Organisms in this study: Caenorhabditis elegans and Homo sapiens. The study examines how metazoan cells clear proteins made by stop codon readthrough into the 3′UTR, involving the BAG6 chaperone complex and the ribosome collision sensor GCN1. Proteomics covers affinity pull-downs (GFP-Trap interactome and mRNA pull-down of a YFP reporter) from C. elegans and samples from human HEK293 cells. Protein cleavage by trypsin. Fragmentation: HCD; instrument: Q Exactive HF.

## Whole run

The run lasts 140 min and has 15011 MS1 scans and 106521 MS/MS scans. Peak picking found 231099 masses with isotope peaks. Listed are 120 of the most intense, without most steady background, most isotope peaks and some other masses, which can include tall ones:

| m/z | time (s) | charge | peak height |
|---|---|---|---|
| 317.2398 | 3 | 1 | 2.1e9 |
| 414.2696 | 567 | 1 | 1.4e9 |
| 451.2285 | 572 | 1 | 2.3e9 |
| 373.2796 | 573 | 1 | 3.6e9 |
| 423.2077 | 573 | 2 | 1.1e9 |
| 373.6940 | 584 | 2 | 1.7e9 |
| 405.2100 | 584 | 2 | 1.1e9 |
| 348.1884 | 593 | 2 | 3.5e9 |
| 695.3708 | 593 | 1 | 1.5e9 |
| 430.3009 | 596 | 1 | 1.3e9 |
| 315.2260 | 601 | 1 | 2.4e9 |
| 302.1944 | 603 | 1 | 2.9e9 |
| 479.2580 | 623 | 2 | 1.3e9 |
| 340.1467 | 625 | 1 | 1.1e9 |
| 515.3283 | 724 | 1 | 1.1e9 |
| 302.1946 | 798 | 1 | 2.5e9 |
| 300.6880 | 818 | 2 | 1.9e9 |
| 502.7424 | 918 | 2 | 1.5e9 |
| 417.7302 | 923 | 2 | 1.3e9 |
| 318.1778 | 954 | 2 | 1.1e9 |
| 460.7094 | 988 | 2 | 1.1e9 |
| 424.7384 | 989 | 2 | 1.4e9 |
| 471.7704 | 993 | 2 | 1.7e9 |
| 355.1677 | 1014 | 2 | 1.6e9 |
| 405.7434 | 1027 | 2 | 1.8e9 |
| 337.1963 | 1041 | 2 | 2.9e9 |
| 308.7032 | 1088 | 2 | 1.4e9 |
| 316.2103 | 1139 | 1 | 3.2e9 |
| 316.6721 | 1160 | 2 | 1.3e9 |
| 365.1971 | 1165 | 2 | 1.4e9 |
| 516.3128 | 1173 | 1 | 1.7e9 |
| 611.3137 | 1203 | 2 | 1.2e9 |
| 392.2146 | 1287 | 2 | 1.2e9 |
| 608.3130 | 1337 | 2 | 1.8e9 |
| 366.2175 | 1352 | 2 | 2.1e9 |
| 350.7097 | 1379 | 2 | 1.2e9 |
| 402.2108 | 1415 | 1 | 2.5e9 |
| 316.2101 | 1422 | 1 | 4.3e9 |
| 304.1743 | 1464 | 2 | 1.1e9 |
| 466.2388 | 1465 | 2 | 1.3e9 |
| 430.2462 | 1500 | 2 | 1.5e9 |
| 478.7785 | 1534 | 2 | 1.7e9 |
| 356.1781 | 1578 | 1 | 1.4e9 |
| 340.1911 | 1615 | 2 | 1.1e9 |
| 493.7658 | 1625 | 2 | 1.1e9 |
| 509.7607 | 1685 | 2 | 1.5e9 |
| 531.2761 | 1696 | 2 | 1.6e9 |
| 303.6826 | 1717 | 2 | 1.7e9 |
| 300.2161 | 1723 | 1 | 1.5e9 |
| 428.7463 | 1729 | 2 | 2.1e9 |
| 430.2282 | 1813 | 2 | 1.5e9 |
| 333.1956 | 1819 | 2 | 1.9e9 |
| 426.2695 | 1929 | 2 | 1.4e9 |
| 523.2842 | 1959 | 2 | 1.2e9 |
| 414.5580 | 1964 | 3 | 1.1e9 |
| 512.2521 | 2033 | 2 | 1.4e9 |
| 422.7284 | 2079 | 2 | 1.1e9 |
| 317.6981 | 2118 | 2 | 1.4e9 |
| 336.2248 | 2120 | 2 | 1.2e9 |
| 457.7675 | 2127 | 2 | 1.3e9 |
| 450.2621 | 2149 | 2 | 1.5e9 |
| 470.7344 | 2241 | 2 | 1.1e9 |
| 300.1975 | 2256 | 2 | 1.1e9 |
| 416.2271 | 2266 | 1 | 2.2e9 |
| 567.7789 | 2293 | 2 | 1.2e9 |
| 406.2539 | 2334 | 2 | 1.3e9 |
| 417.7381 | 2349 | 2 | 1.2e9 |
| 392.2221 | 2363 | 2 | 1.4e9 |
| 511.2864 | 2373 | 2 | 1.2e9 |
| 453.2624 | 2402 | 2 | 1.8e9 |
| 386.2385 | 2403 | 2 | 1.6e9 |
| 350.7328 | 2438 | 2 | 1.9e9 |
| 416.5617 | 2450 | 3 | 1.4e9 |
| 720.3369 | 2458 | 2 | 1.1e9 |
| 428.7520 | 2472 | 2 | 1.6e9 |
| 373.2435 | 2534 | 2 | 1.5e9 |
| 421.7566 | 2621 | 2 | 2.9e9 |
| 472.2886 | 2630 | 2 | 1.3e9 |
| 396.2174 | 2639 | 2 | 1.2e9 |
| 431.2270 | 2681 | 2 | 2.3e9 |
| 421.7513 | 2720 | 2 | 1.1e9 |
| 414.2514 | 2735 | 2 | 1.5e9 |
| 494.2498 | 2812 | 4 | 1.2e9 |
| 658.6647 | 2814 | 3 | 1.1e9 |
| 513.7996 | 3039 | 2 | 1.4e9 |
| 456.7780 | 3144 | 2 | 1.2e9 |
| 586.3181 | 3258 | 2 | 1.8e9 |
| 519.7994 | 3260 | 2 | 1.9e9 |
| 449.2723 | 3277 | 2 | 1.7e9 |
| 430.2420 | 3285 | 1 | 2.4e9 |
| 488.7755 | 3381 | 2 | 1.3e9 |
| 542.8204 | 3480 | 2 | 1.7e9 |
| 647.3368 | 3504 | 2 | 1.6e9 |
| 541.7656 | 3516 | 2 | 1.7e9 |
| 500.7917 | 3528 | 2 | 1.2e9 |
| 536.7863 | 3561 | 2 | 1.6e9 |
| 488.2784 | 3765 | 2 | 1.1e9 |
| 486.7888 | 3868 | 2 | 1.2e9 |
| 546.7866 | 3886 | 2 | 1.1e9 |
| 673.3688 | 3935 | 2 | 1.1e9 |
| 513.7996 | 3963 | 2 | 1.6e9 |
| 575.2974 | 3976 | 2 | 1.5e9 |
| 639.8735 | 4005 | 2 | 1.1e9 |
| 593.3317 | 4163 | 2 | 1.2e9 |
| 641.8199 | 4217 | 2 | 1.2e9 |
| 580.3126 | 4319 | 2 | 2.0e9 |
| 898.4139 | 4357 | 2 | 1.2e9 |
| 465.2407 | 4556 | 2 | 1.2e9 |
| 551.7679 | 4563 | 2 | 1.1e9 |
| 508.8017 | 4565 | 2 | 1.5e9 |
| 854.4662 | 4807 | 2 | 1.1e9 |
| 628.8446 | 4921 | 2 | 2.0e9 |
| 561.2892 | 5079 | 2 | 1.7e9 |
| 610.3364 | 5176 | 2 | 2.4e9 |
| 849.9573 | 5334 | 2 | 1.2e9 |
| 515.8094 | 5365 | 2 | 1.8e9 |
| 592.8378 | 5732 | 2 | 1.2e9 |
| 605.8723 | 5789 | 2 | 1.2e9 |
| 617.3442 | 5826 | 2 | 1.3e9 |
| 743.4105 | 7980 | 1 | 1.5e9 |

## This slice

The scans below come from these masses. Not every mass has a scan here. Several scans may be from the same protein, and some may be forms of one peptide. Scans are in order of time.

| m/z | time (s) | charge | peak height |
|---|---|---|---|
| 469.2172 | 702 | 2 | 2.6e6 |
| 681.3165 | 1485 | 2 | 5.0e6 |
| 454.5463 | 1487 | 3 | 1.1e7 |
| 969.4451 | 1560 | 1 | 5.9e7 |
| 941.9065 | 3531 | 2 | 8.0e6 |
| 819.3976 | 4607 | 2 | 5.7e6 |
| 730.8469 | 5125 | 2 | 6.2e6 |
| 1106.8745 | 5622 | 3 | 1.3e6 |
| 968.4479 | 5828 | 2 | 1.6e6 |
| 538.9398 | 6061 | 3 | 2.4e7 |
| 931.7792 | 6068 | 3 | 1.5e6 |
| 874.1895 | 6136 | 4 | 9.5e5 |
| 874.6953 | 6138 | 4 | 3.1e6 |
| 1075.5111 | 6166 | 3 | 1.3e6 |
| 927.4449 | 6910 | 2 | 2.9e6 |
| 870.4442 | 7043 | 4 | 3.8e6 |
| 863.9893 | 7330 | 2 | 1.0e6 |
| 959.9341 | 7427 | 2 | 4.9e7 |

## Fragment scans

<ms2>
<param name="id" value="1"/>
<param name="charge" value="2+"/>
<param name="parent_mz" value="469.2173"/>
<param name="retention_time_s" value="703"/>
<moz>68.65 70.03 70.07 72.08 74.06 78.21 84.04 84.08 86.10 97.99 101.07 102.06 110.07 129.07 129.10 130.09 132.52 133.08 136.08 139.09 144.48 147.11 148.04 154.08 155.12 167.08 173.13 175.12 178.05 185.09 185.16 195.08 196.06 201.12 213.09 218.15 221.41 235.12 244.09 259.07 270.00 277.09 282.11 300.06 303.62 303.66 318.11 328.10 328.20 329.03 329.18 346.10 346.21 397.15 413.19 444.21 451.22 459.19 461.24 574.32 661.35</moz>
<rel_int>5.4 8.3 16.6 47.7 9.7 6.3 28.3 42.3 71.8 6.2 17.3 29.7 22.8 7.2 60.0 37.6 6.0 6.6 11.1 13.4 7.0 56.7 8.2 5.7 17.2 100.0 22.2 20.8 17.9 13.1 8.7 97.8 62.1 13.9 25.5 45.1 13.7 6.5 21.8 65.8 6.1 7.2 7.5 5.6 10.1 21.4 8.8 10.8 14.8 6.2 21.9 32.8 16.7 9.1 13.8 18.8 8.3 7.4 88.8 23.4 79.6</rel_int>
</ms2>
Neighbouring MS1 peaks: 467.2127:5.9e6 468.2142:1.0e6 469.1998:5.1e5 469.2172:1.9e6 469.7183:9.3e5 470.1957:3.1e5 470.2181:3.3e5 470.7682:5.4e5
What each peak is: 147.11 [y(1) +K], 218.15 [y(2) +A], 346.21 [y(3) +Q], 461.24 [y(4) +D], 574.32 [y(5) +I], 661.35 [y(6) +S], 277.09 [b(2) +EM[Oxidation]], 129.10 [y(1)-H2O], 130.09 [y(1)-NH3], 201.12 [y(2)-NH3], 328.20 [y(3)-H2O], 329.18 [y(3)-NH3], 444.21 [y(4)-NH3], 213.09 [b(2)-CH4SO], 259.07 [b(2)-H2O], 346.10 [b(3)-H2O], 459.19 [b(4)-H2O], 102.06 [a(1)], 244.09 [internal DQ], 84.04 [immonium E-H2O], 84.08 [immonium K-NH3], 86.10 [immonium L/I], 101.07 [immonium Q]
Candidate peptides:
* EM[Oxidation]SIDQAK (secure)

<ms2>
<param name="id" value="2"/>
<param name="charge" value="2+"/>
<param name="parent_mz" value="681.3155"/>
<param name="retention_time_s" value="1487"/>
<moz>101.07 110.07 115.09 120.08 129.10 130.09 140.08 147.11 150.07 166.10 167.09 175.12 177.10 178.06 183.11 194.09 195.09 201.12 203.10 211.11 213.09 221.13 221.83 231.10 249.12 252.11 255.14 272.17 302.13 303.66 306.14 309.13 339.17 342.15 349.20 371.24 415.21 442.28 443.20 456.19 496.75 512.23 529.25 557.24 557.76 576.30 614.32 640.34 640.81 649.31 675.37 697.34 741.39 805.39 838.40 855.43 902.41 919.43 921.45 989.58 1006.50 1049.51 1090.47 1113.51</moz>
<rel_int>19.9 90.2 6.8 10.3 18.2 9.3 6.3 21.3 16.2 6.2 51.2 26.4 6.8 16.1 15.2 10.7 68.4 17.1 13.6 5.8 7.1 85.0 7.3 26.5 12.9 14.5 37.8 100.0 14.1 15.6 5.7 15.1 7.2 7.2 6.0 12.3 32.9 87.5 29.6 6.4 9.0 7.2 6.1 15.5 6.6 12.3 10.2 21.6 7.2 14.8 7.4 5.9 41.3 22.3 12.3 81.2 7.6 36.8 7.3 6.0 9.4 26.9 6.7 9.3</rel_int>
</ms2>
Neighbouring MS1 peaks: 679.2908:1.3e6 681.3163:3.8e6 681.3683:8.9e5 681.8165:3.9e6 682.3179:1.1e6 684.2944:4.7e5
What each peak is: 175.12 [y(1) +R], 272.17 [y(2) +P], 371.24 [y(3) +V], 442.28 [y(4) +A], 805.39 [y(7) +TM[Oxidation]D], 919.43 [y(8) +N], 1113.51 [y(10) +GH], 249.12 [b(2) +TF], 306.14 [b(3) +G], 443.20 [b(4) +H], 557.24 [b(5) +N], 1090.47 [b(10)], 255.14 [y(2)-NH3], 640.34 [y(6)-CH4SO], 741.39 [y(7)-CH4SO], 855.43 [y(8)-CH4SO], 1049.51 [y(10)-CH4SO], 221.13 [a(2)], 415.21 [a(4)], 529.25 [a(5)], 649.31 [p-CH4SO(2+)], 167.09 [internal GH-CO], 195.09 [internal GH], 252.11 [internal HN], 309.13 [internal GHN], 110.07 [immonium H], 120.08 [immonium F]
Candidate peptides:
* TFGHNTM[Oxidation]DAVPR (secure)

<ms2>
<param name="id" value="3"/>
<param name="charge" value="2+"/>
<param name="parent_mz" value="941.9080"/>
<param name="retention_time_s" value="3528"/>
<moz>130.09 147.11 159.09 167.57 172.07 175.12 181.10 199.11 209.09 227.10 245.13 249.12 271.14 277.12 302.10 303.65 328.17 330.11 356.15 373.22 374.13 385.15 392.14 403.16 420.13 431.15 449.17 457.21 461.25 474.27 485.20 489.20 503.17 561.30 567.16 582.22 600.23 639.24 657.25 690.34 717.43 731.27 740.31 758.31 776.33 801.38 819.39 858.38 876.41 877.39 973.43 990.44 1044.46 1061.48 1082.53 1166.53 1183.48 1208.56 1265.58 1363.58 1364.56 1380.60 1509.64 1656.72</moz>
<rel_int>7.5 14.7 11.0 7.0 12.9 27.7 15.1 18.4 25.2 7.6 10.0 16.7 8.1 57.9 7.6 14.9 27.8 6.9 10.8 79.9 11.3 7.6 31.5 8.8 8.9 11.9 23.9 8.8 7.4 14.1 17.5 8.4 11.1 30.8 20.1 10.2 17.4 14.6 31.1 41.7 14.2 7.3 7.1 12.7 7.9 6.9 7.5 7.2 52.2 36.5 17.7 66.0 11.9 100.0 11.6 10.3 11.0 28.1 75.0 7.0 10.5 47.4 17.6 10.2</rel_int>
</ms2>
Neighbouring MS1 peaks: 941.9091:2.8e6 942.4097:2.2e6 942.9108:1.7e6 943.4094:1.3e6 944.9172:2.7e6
What each peak is: 175.12 [y(1) +R], 373.22 [y(3) +PT], 474.27 [y(4) +T], 561.30 [y(5) +S], 690.34 [y(6) +E], 819.39 [y(7) +E], 876.41 [y(8) +G], 990.44 [y(9) +N], 1061.48 [y(10) +A], 1208.56 [y(11) +F], 1265.58 [y(12) +G], 1380.60 [y(13) +D], 1509.64 [y(14) +E], 1656.72 [y(15) +F], 877.39 [y(16)(2+) +P], 227.10 [b(2) +EP], 801.38 [y(7)-H2O], 858.38 [y(8)-H2O], 973.43 [y(9)-NH3], 1044.46 [y(10)-NH3], 1363.58 [y(13)-NH3], 209.09 [b(2)-H2O], 356.15 [b(3)-H2O], 485.20 [b(4)-H2O], 600.23 [b(5)-H2O], 657.25 [b(6)-H2O], 199.11 [a(2)], 172.07 [internal NG], 245.13 [internal PF], 249.12 [internal FE-CO], 277.12 [internal FE], 302.10 [internal EDG], 392.14 [internal FED], 449.17 [internal FEDG], 489.20 [internal PFED]
Candidate peptides:
* EPFEDGFANGEESTPTR (secure)

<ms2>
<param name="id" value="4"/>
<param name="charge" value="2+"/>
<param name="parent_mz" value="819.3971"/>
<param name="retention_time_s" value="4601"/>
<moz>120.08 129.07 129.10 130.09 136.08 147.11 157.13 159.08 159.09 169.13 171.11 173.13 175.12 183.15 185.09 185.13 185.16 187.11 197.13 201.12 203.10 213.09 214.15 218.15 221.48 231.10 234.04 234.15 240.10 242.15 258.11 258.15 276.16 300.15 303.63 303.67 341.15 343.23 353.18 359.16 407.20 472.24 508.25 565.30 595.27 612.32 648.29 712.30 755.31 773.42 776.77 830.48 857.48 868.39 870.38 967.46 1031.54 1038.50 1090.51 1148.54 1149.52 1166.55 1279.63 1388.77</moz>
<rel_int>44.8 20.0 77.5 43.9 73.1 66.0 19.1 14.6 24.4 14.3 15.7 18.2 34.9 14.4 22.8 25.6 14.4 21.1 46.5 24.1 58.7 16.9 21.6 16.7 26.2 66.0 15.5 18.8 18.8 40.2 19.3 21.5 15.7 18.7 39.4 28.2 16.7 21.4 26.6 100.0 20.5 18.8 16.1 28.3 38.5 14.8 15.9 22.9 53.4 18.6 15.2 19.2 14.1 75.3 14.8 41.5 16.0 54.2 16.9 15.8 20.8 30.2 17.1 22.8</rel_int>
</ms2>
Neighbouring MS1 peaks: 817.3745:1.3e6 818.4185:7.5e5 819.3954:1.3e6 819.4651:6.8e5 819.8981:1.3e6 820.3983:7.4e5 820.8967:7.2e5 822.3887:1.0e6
What each peak is: 147.11 [y(1) +K], 276.16 [y(2) +E], 407.20 [y(3) +M], 508.25 [y(4) +T], 595.27 [y(5) +S], 755.31 [y(6) +C[Carbamidomethyl]], 868.39 [y(7) +L], 967.46 [y(8) +V], 1038.50 [y(9) +A], 1166.55 [y(10) +Q], 1279.63 [y(11) +L], 231.10 [b(2) +TE], 359.16 [b(3) +Q], 472.24 [b(4) +L], 129.10 [y(1)-H2O], 130.09 [y(1)-NH3], 258.15 [y(2)-H2O], 1148.54 [y(10)-H2O], 1149.52 [y(10)-NH3], 213.09 [b(2)-H2O], 341.15 [b(3)-H2O], 203.10 [a(2)], 171.11 [internal AV], 214.15 [internal QL-CO], 240.10 [internal EQ-H2O], 242.15 [internal QL], 258.11 [internal EQ]
Candidate peptides:
* TEQLQAVLC[Carbamidomethyl]STMEK (secure)

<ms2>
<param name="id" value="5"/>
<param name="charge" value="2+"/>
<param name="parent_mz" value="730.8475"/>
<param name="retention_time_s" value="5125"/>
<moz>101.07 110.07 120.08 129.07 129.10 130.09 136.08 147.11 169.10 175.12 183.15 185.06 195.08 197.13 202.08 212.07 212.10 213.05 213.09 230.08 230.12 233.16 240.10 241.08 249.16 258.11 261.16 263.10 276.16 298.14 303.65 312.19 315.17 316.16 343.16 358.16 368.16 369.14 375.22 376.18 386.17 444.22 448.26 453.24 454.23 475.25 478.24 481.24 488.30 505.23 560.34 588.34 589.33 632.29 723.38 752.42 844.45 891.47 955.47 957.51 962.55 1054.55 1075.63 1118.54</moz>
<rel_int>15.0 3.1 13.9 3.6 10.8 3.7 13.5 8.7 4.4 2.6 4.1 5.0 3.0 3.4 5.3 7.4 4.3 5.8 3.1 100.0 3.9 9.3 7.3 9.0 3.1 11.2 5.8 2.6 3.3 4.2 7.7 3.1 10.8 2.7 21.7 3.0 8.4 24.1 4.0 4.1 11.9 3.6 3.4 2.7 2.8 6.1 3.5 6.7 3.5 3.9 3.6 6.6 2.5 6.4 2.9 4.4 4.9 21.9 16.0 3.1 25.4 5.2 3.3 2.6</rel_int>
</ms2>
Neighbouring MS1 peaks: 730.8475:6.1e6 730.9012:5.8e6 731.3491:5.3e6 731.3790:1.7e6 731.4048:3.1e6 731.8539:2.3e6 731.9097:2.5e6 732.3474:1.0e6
What each peak is: 147.11 [y(1) +K], 955.47 [y(8)], 478.24 [y(8)(2+)], 1118.54 [y(9) +Y], 230.08 [b(2) +DN], 343.16 [b(3) +I], 129.10 [y(1)-H2O], 130.09 [y(1)-NH3], 448.26 [y(4)-CH4SO], 723.38 [y(6)-CH4SO], 891.47 [y(8)-CH4SO], 212.07 [b(2)-H2O], 213.05 [b(2)-NH3], 202.08 [a(2)], 315.17 [a(3)], 169.10 [internal PA], 316.16 [internal PAF], 444.22 [internal PAFQ], 101.07 [immonium Q], 120.08 [immonium F], 136.08 [immonium Y]
Candidate peptides:
* DNIYPAFQM[Oxidation]FAK (probable)
Another precursor seems to contribute: QEQIPLTYIVEK [z=2] - 258.11 [b(2)], 276.16 [y(2)], 375.22 [y(3)], 386.17 [b(3)], 488.30 [y(4)], 752.42 [y(6)], 962.55 [y(8)], 1075.63 [y(9)]

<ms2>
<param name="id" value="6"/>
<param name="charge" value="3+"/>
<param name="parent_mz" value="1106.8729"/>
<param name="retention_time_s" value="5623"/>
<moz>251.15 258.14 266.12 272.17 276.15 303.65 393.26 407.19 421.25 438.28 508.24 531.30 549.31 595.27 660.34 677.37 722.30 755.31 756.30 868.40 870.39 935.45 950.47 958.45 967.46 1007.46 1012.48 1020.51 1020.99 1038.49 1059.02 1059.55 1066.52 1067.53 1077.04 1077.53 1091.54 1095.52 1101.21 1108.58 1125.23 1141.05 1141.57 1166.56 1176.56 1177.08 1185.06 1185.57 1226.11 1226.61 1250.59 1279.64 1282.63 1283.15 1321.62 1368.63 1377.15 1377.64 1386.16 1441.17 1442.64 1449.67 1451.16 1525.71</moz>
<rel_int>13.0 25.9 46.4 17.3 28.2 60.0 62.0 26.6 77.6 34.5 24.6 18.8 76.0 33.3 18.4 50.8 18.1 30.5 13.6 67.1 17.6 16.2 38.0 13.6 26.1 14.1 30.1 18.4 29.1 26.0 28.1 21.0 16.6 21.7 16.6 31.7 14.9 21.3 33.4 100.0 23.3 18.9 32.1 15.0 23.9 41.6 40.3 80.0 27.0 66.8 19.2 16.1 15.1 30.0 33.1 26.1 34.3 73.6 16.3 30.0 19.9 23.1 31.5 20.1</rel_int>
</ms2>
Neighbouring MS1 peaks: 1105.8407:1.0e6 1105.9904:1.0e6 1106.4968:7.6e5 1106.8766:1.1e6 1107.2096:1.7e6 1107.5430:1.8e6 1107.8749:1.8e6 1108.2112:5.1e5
Relative to scan 4, this peptide measures about 1680.82 Da heavier. Shared peaks include scan 4's y(4), y(5), y(6), y(7), y(8), y(9), y(10) and y(11).
What each peak is: 276.15 [y(2) +EK], 407.19 [y(3) +M], 508.24 [y(4) +T], 595.27 [y(5) +S], 755.31 [y(6) +C[Carbamidomethyl]], 868.40 [y(7) +L], 967.46 [y(8) +V], 1038.49 [y(9) +A], 1166.56 [y(10) +Q], 1279.64 [y(11) +L], 1185.06 [y(20)(2+)], 1321.62 [y(23)(2+) +GSE], 1449.67 [y(25)(2+) +QQ], 421.25 [b(4)], 549.31 [b(5) +Q], 677.37 [b(6) +Q], 950.47 [b(9) +GSE], 1525.71 [b(14)], 1020.51 [b(18)(2+)], 1077.04 [b(19)(2+) +L], 1141.05 [b(20)(2+) +Q], 1176.56 [b(21)(2+) +A], 1226.11 [b(22)(2+) +V], 1282.63 [b(23)(2+) +L], 258.14 [y(2)-H2O], 1377.15 [y(24)-NH3(2+)], 1441.17 [y(25)-NH3(2+)], 531.30 [b(5)-H2O], 660.34 [b(6)-NH3], 393.26 [a(4)], 1101.21 [p-NH3(3+)], 251.15 [internal LH], 266.12 [internal HQ], 1185.57 [y(20)(2+) M+1], 1226.61 [b(22)(2+) M+1], 1377.64 [y(24)-NH3(2+) M+1]
Candidate peptides:
* LGLHQQGSEPSYLDRTEQLQAVLC[Carbamidomethyl]STMEK (secure)

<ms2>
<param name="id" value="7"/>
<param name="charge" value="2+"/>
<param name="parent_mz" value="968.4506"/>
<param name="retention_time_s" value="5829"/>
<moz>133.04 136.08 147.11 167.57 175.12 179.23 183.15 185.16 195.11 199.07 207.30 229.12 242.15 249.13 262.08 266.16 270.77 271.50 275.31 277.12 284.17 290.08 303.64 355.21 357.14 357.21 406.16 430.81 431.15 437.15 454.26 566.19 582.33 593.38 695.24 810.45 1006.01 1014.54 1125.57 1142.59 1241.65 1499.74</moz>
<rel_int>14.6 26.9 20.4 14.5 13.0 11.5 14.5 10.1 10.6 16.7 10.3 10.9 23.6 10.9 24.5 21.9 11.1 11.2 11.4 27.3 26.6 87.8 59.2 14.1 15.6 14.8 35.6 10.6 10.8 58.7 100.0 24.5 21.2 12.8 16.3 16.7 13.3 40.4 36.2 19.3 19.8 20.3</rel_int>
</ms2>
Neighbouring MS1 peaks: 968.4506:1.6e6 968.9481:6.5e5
What each peak is: 147.11 [y(1) +K], 284.17 [y(2) +H], 355.21 [y(3) +A], 582.33 [y(5) +QV], 810.45 [y(7) +LD], 1014.54 [y(9) +GF], 1142.59 [y(10) +Q], 1241.65 [y(11) +V], 1499.74 [y(13) +EE], 290.08 [b(2) +C[Carbamidomethyl]E], 437.15 [b(3) +F], 566.19 [b(4) +E], 695.24 [b(5) +E], 266.16 [y(2)-H2O], 1125.57 [y(10)-NH3], 133.04 [a(1)], 262.08 [a(2)], 229.12 [internal EV], 277.12 [internal EF], 406.16 [internal EFE]
Candidate peptides:
* C[Carbamidomethyl]EFEEVQGFLDQVAHK (secure)

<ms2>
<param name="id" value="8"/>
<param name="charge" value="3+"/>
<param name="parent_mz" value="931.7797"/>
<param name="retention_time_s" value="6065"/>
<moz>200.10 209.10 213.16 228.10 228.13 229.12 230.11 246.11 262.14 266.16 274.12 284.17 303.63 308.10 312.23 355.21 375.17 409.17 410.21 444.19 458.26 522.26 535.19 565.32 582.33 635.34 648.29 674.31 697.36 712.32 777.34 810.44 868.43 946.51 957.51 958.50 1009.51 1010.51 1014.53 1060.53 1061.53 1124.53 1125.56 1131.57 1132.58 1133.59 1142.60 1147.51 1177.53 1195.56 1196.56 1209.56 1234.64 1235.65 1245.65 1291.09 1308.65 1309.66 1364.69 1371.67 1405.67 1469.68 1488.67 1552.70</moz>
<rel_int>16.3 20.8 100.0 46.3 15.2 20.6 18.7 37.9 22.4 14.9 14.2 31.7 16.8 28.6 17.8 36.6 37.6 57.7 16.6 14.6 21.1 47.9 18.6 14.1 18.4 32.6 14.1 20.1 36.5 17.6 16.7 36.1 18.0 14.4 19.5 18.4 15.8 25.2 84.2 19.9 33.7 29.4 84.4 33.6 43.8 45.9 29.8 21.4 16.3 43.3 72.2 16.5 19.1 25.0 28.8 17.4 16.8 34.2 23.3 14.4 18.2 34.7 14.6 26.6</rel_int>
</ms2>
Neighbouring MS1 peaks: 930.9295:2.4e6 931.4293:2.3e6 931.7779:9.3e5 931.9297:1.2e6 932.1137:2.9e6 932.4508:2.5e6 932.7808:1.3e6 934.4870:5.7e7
Compared with scan 7, the neutral mass is about 857.43 Da heavier. The peaks in common include that scan's y(2), y(3), y(5), y(7), y(9) and y(10). Moved by the same mass: scan 7's b(2) to 1147.51 (b(10) here).
What each peak is: 284.17 [y(2) +HK], 355.21 [y(3) +A], 582.33 [y(5) +QV], 697.36 [y(6) +D], 810.44 [y(7) +L], 957.51 [y(8) +F], 1014.53 [y(9) +G], 1142.60 [y(10) +Q], 1291.09 [y(22)(2+)], 213.16 [b(2) +LV], 312.23 [b(3) +V], 1147.51 [b(10)], 712.32 [b(12)(2+) +FE], 266.16 [y(2)-H2O], 565.32 [y(5)-NH3], 1125.56 [y(10)-NH3], 1488.67 [b(13)-CH4SO]
Candidate peptides:
* LVVEM[Oxidation]GGRC[Carbamidomethyl]EFEEVQGFLDQVAHK (secure)

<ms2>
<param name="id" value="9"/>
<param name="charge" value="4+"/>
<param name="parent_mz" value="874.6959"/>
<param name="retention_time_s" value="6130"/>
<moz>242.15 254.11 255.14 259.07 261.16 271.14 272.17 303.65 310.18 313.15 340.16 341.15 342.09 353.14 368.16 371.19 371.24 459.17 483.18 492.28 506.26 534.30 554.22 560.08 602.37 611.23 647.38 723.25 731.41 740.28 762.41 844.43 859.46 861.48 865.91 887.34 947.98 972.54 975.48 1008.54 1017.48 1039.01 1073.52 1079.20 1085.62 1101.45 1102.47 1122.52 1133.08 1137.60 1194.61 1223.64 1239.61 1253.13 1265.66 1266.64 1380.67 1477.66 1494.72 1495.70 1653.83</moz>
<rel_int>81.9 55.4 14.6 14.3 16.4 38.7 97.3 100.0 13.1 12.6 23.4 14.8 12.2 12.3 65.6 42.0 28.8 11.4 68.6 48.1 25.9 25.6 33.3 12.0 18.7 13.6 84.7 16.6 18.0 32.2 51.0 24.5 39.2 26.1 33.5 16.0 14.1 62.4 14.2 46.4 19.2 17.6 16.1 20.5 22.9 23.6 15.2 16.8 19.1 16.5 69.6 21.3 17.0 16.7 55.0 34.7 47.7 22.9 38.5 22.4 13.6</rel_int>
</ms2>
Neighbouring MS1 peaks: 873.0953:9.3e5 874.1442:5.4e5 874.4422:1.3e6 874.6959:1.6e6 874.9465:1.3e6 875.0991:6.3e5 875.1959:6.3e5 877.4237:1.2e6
What each peak is: 602.37 [y(5)], 731.41 [y(6) +E], 859.46 [y(7) +Q], 972.54 [y(8) +L], 1085.62 [y(9) +L], 1653.83 [y(14)], 242.15 [b(2) +IQ], 371.19 [b(3) +E], 534.30 [y(9)-H2O(2+)], 1494.72 [b(26)-NH3(2+)]
Candidate peptides:
* IQELTQM[Oxidation]LQESHSSLVSTNEHLLQELSQVR with an M+2 precursor (probable)

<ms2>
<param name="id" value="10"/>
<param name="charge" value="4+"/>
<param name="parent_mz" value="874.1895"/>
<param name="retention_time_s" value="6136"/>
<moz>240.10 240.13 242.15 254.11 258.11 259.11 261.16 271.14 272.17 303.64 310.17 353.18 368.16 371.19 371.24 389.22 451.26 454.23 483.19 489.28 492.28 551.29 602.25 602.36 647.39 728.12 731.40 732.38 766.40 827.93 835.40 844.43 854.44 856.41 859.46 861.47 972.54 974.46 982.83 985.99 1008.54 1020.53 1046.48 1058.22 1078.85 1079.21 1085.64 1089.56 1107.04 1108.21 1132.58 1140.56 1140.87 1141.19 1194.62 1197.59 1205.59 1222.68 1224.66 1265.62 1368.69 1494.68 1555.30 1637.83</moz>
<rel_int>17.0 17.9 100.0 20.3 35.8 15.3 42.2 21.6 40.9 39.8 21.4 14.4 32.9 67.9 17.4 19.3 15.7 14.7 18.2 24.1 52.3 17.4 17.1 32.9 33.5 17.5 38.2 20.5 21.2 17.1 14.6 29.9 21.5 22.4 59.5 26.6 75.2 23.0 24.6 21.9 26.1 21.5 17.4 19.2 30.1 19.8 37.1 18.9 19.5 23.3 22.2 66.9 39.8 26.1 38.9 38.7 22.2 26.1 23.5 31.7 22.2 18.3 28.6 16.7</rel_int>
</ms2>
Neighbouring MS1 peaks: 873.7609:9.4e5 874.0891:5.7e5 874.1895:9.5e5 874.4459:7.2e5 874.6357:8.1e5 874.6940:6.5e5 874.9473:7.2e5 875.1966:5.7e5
What each peak is: 489.28 [y(4)], 602.36 [y(5) +L], 731.40 [y(6) +E], 859.46 [y(7) +Q], 972.54 [y(8) +L], 1085.64 [y(9) +L], 1222.68 [y(10) +H], 1020.53 [y(18)(2+)], 1132.58 [y(20)(2+) +SH], 242.15 [b(2) +IQ], 371.19 [b(3) +E], 353.18 [b(3)-H2O]
Candidate peptides:
* IQELTQM[Oxidation]LQESHSSLVSTNEHLLQELSQVR (probable)

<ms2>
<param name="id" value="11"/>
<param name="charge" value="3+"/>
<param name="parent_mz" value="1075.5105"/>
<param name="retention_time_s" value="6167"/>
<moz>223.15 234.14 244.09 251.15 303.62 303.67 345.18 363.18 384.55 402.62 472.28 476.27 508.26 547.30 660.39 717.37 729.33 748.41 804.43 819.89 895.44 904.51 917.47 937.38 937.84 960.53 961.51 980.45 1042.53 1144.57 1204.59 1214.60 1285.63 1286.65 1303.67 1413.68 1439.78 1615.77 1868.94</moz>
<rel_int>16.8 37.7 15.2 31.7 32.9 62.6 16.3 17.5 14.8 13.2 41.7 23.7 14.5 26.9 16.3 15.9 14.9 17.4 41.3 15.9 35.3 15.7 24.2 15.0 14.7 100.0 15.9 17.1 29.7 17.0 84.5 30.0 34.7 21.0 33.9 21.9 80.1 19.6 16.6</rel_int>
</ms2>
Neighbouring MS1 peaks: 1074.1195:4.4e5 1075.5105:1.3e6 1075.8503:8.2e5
What each peak is: 234.14 [y(2) +SK], 363.18 [y(3) +E], 476.27 [y(4) +L], 547.30 [y(5) +A], 660.39 [y(6) +L], 804.43 [y(8) +GS], 1204.59 [y(12)], 1303.67 [y(13) +V], 251.15 [b(2) +HI], 895.44 [b(8)], 1042.53 [b(9) +F], 1214.60 [b(11) +TA], 1285.63 [b(12) +A], 1413.68 [b(13) +Q], 1615.77 [b(15) +DS], 345.18 [y(3)-H2O], 1286.65 [y(13)-NH3], 223.15 [a(2)], 244.09 [internal QD]
Candidate peptides:
* HILSSVEEFTAAQDSSAM[Oxidation]VGEDVGSLALESK with an M+1 precursor (probable)

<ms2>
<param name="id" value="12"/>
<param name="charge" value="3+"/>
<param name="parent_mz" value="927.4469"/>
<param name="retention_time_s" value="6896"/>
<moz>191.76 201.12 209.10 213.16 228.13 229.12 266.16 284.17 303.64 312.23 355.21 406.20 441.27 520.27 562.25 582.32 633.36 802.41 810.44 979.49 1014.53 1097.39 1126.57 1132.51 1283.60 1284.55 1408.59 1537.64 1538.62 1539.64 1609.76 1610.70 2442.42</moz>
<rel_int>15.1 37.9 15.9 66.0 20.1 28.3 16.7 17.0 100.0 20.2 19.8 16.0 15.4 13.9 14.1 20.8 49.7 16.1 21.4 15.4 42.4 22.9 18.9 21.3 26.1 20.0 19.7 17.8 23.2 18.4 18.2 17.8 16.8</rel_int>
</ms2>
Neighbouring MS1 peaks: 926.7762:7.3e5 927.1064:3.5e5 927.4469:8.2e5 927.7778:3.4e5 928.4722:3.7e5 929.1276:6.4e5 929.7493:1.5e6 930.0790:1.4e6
What each peak is: 284.17 [y(2) +HK], 355.21 [y(3) +A], 582.32 [y(5) +QV], 810.44 [y(7) +LD], 1014.53 [y(9) +GF], 1283.60 [y(22)(2+)], 213.16 [b(2) +LV], 312.23 [b(3) +V], 441.27 [b(4) +E], 1126.57 [y(10)-NH3]
Candidate peptides:
* LVVEMGGRC[Carbamidomethyl]EFEEVQ[Deamidated]GFLDQVAHK with an M+2 precursor (favoured)
* LVVEMGGRC[Carbamidomethyl]EFEEVQGFLDQVAHK with an M+3 precursor (outside chance)
The 1 Da shift has two readings: isotope or deamidation.

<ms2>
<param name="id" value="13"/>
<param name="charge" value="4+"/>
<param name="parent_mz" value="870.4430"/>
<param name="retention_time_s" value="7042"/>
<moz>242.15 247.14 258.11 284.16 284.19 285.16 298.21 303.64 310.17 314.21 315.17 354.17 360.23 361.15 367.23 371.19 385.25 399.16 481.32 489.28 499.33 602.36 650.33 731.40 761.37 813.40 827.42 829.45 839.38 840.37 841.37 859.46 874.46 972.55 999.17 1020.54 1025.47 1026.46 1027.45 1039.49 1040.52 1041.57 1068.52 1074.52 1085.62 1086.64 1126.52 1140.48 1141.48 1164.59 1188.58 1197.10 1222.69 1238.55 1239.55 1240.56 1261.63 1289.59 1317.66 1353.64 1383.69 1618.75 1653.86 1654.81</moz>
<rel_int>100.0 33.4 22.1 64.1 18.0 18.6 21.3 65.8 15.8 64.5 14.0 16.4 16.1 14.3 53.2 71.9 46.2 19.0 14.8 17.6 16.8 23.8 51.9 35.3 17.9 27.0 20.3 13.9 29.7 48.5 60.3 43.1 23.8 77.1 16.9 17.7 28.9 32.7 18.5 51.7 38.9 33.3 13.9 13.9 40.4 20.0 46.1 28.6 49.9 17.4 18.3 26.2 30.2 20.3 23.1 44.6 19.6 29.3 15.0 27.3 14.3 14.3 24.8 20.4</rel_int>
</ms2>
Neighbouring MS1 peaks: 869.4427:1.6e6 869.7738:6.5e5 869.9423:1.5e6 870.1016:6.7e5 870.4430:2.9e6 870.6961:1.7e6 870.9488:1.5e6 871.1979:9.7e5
What each peak is: 489.28 [y(4)], 602.36 [y(5) +L], 731.40 [y(6) +E], 859.46 [y(7) +Q], 972.55 [y(8) +L], 1085.62 [y(9) +L], 1222.69 [y(10) +H], 1653.86 [y(14)], 827.42 [y(14)(2+)], 1020.54 [y(18)(2+)], 1197.10 [y(21)(2+) +ESH], 1317.66 [y(23)(2+) +LQ], 242.15 [b(2) +IQ], 371.19 [b(3) +E], 1188.58 [y(21)-NH3(2+)], 354.17 [b(3)-NH3], 315.17 [internal SQV]
Candidate peptides:
* IQELTQMLQESHSSLVSTNEHLLQELSQVR with an M+1 precursor (uncertain)
* IQELTQMLQ[Deamidated]ESHSSLVSTNEHLLQELSQVR (outside chance)
* IQELTQ[Deamidated]MLQESHSSLVSTNEHLLQELSQVR (outside chance)

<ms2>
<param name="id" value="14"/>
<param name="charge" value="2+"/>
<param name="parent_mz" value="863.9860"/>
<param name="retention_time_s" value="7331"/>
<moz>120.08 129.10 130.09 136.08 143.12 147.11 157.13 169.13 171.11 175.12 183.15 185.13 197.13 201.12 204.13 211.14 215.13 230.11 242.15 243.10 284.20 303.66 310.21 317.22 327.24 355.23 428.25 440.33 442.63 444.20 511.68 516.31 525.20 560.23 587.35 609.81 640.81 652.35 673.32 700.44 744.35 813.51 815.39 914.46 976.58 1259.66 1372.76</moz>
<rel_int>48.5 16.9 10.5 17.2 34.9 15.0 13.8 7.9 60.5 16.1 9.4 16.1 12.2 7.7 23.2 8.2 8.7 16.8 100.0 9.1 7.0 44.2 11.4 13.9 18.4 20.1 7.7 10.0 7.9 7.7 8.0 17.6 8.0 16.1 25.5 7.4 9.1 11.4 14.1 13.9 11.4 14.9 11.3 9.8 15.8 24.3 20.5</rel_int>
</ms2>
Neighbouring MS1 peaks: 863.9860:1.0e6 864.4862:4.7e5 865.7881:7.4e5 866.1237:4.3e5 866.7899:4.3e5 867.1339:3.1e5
What each peak is: 147.11 [y(1) +K], 204.13 [y(2) +G], 317.22 [y(3) +L], 516.31 [y(5) +AQ], 587.35 [y(6) +A], 700.44 [y(7) +L], 813.51 [y(8) +L], 976.58 [y(9) +Y], 1259.66 [y(12) +N[Ammonia-loss]GE], 171.11 [b(2) +GL], 242.15 [b(3) +A], 355.23 [b(4) +L], 914.46 [b(9)], 129.10 [y(1)-H2O], 130.09 [y(1)-NH3], 428.25 [y(4)-NH3], 143.12 [a(2)], 327.24 [a(4)], 157.13 [internal LA-CO], 185.13 [internal LA], 136.08 [immonium Y]
Candidate peptides:
* GLALLN[Ammonia-loss]GEYLLAAQLGK (favoured)

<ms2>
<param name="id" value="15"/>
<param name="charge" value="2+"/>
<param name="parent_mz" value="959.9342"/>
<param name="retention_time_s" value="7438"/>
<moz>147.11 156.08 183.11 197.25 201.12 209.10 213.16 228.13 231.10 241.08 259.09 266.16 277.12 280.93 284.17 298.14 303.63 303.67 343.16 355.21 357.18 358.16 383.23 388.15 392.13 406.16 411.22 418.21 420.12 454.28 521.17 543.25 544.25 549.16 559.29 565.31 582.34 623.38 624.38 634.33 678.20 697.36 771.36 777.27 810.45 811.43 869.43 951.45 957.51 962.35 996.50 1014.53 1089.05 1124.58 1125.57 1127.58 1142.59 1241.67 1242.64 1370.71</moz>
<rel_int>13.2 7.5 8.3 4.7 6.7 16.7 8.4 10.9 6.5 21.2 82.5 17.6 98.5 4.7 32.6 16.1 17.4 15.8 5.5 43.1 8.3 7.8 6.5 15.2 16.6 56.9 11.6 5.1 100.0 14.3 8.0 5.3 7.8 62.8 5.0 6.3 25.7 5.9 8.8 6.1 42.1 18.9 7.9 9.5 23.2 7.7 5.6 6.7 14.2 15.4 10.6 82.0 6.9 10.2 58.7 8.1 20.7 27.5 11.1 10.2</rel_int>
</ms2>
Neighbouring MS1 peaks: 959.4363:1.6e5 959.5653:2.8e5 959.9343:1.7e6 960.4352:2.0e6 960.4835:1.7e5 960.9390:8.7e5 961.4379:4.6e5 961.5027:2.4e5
Relative to scan 7, this peptide measures about 17.03 Da lighter. Recurring here: scan 7's y(1), y(2), y(3), y(5), y(7), y(9), y(10) and y(11). Moved by the same mass: scan 7's b(3) to 420.12, b(4) to 549.16, b(5) to 678.20.
What each peak is: 147.11 [y(1) +K], 284.17 [y(2) +H], 355.21 [y(3) +A], 454.28 [y(4) +V], 582.34 [y(5) +Q], 697.36 [y(6) +D], 810.45 [y(7) +L], 957.51 [y(8) +F], 1014.53 [y(9) +G], 1142.59 [y(10) +Q], 1241.67 [y(11) +V], 1370.71 [y(12) +E], 420.12 [b(3) +C[Pyro-carbamidomethyl]EF], 549.16 [b(4) +E], 678.20 [b(5) +E], 777.27 [b(6) +V], 962.35 [b(8) +QG], 266.16 [y(2)-H2O], 565.31 [y(5)-NH3], 1124.58 [y(10)-H2O], 1125.57 [y(10)-NH3], 392.13 [a(3)], 521.17 [a(4)], 209.10 [internal AH], 228.13 [internal VQ], 231.10 [internal EE-CO], 241.08 [internal EE-H2O], 259.09 [internal EE], 277.12 [internal EF], 358.16 [internal EEV], 388.15 [internal EFE-H2O], 406.16 [internal EFE]
Candidate peptides:
* C[Pyro-carbamidomethyl]EFEEVQGFLDQVAHK (favoured)

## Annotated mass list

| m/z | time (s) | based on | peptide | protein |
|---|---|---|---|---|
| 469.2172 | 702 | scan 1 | EM[Oxidation]SIDQAK | SLC12A2 |
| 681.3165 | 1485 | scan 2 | TFGHNTM[Oxidation]DAVPR | SLC12A2 |
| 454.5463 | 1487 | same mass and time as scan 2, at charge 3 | TFGHNTM[Oxidation]DAVPR | SLC12A2 |
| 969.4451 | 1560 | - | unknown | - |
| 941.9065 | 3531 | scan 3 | EPFEDGFANGEESTPTR | SLC12A2 |
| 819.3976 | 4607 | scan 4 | TEQLQAVLC[Carbamidomethyl]STMEK | WDR18 |
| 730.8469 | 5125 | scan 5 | DNIYPAFQM[Oxidation]FAK | SLC12A2 |
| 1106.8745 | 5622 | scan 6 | LGLHQQGSEPSYLDRTEQLQAVLC[Carbamidomethyl]STMEK | WDR18 |
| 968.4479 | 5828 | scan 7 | C[Carbamidomethyl]EFEEVQGFLDQVAHK | MRPL16 |
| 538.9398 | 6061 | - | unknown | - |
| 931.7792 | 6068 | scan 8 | LVVEM[Oxidation]GGRC[Carbamidomethyl]EFEEVQGFLDQVAHK | MRPL16 |
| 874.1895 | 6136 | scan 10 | IQELTQM[Oxidation]LQESHSSLVSTNEHLLQELSQVR | CEP72 |
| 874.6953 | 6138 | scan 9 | IQELTQM[Oxidation]LQESHSSLVSTNEHLLQELSQVR with an M+2 precursor | CEP72 |
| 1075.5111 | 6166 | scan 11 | HILSSVEEFTAAQDSSAM[Oxidation]VGEDVGSLALESK with an M+1 precursor | CEP72 |
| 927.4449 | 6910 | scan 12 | LVVEMGGRC[Carbamidomethyl]EFEEVQ[Deamidated]GFLDQVAHK with an M+2 precursor (uncertain) | MRPL16 |
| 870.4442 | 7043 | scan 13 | IQELTQMLQESHSSLVSTNEHLLQELSQVR with an M+1 precursor (modification uncertain) | CEP72 |
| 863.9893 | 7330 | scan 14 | GLALLN[Ammonia-loss]GEYLLAAQLGK (uncertain) | WDR18, if the peptide is right |
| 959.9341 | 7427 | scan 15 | C[Pyro-carbamidomethyl]EFEEVQGFLDQVAHK (uncertain) | MRPL16, if the peptide is right |

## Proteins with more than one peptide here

- Scans 1, 2, 3 and 5: 4 peptides of Solute carrier family 12 member 2 (SLC12A2, P55011, Homo sapiens). These scans cover residues 212-223, 253-269, 632-643 and 834-841 of its 1212 residues.
- Scans 4 and 6: 2 peptides of WD repeat-containing protein 18 (WDR18, Q9BV38, Homo sapiens). These scans cover residues 361-389 of its 432 residues. Scan 14 may belong here too.
- Scans 7, 8 and 12: 2 peptides of Large ribosomal subunit protein uL16m (MRPL16, Q9NX20, Homo sapiens). These scans cover residues 159-182 of its 251 residues. Scan 15 may belong here too.
- Scans 9, 10, 11 and 13: 2 peptides of Centrosomal protein of 72 kDa (CEP72, Q9P209, Homo sapiens). These scans cover residues 452-482 and 581-610 of its 647 residues.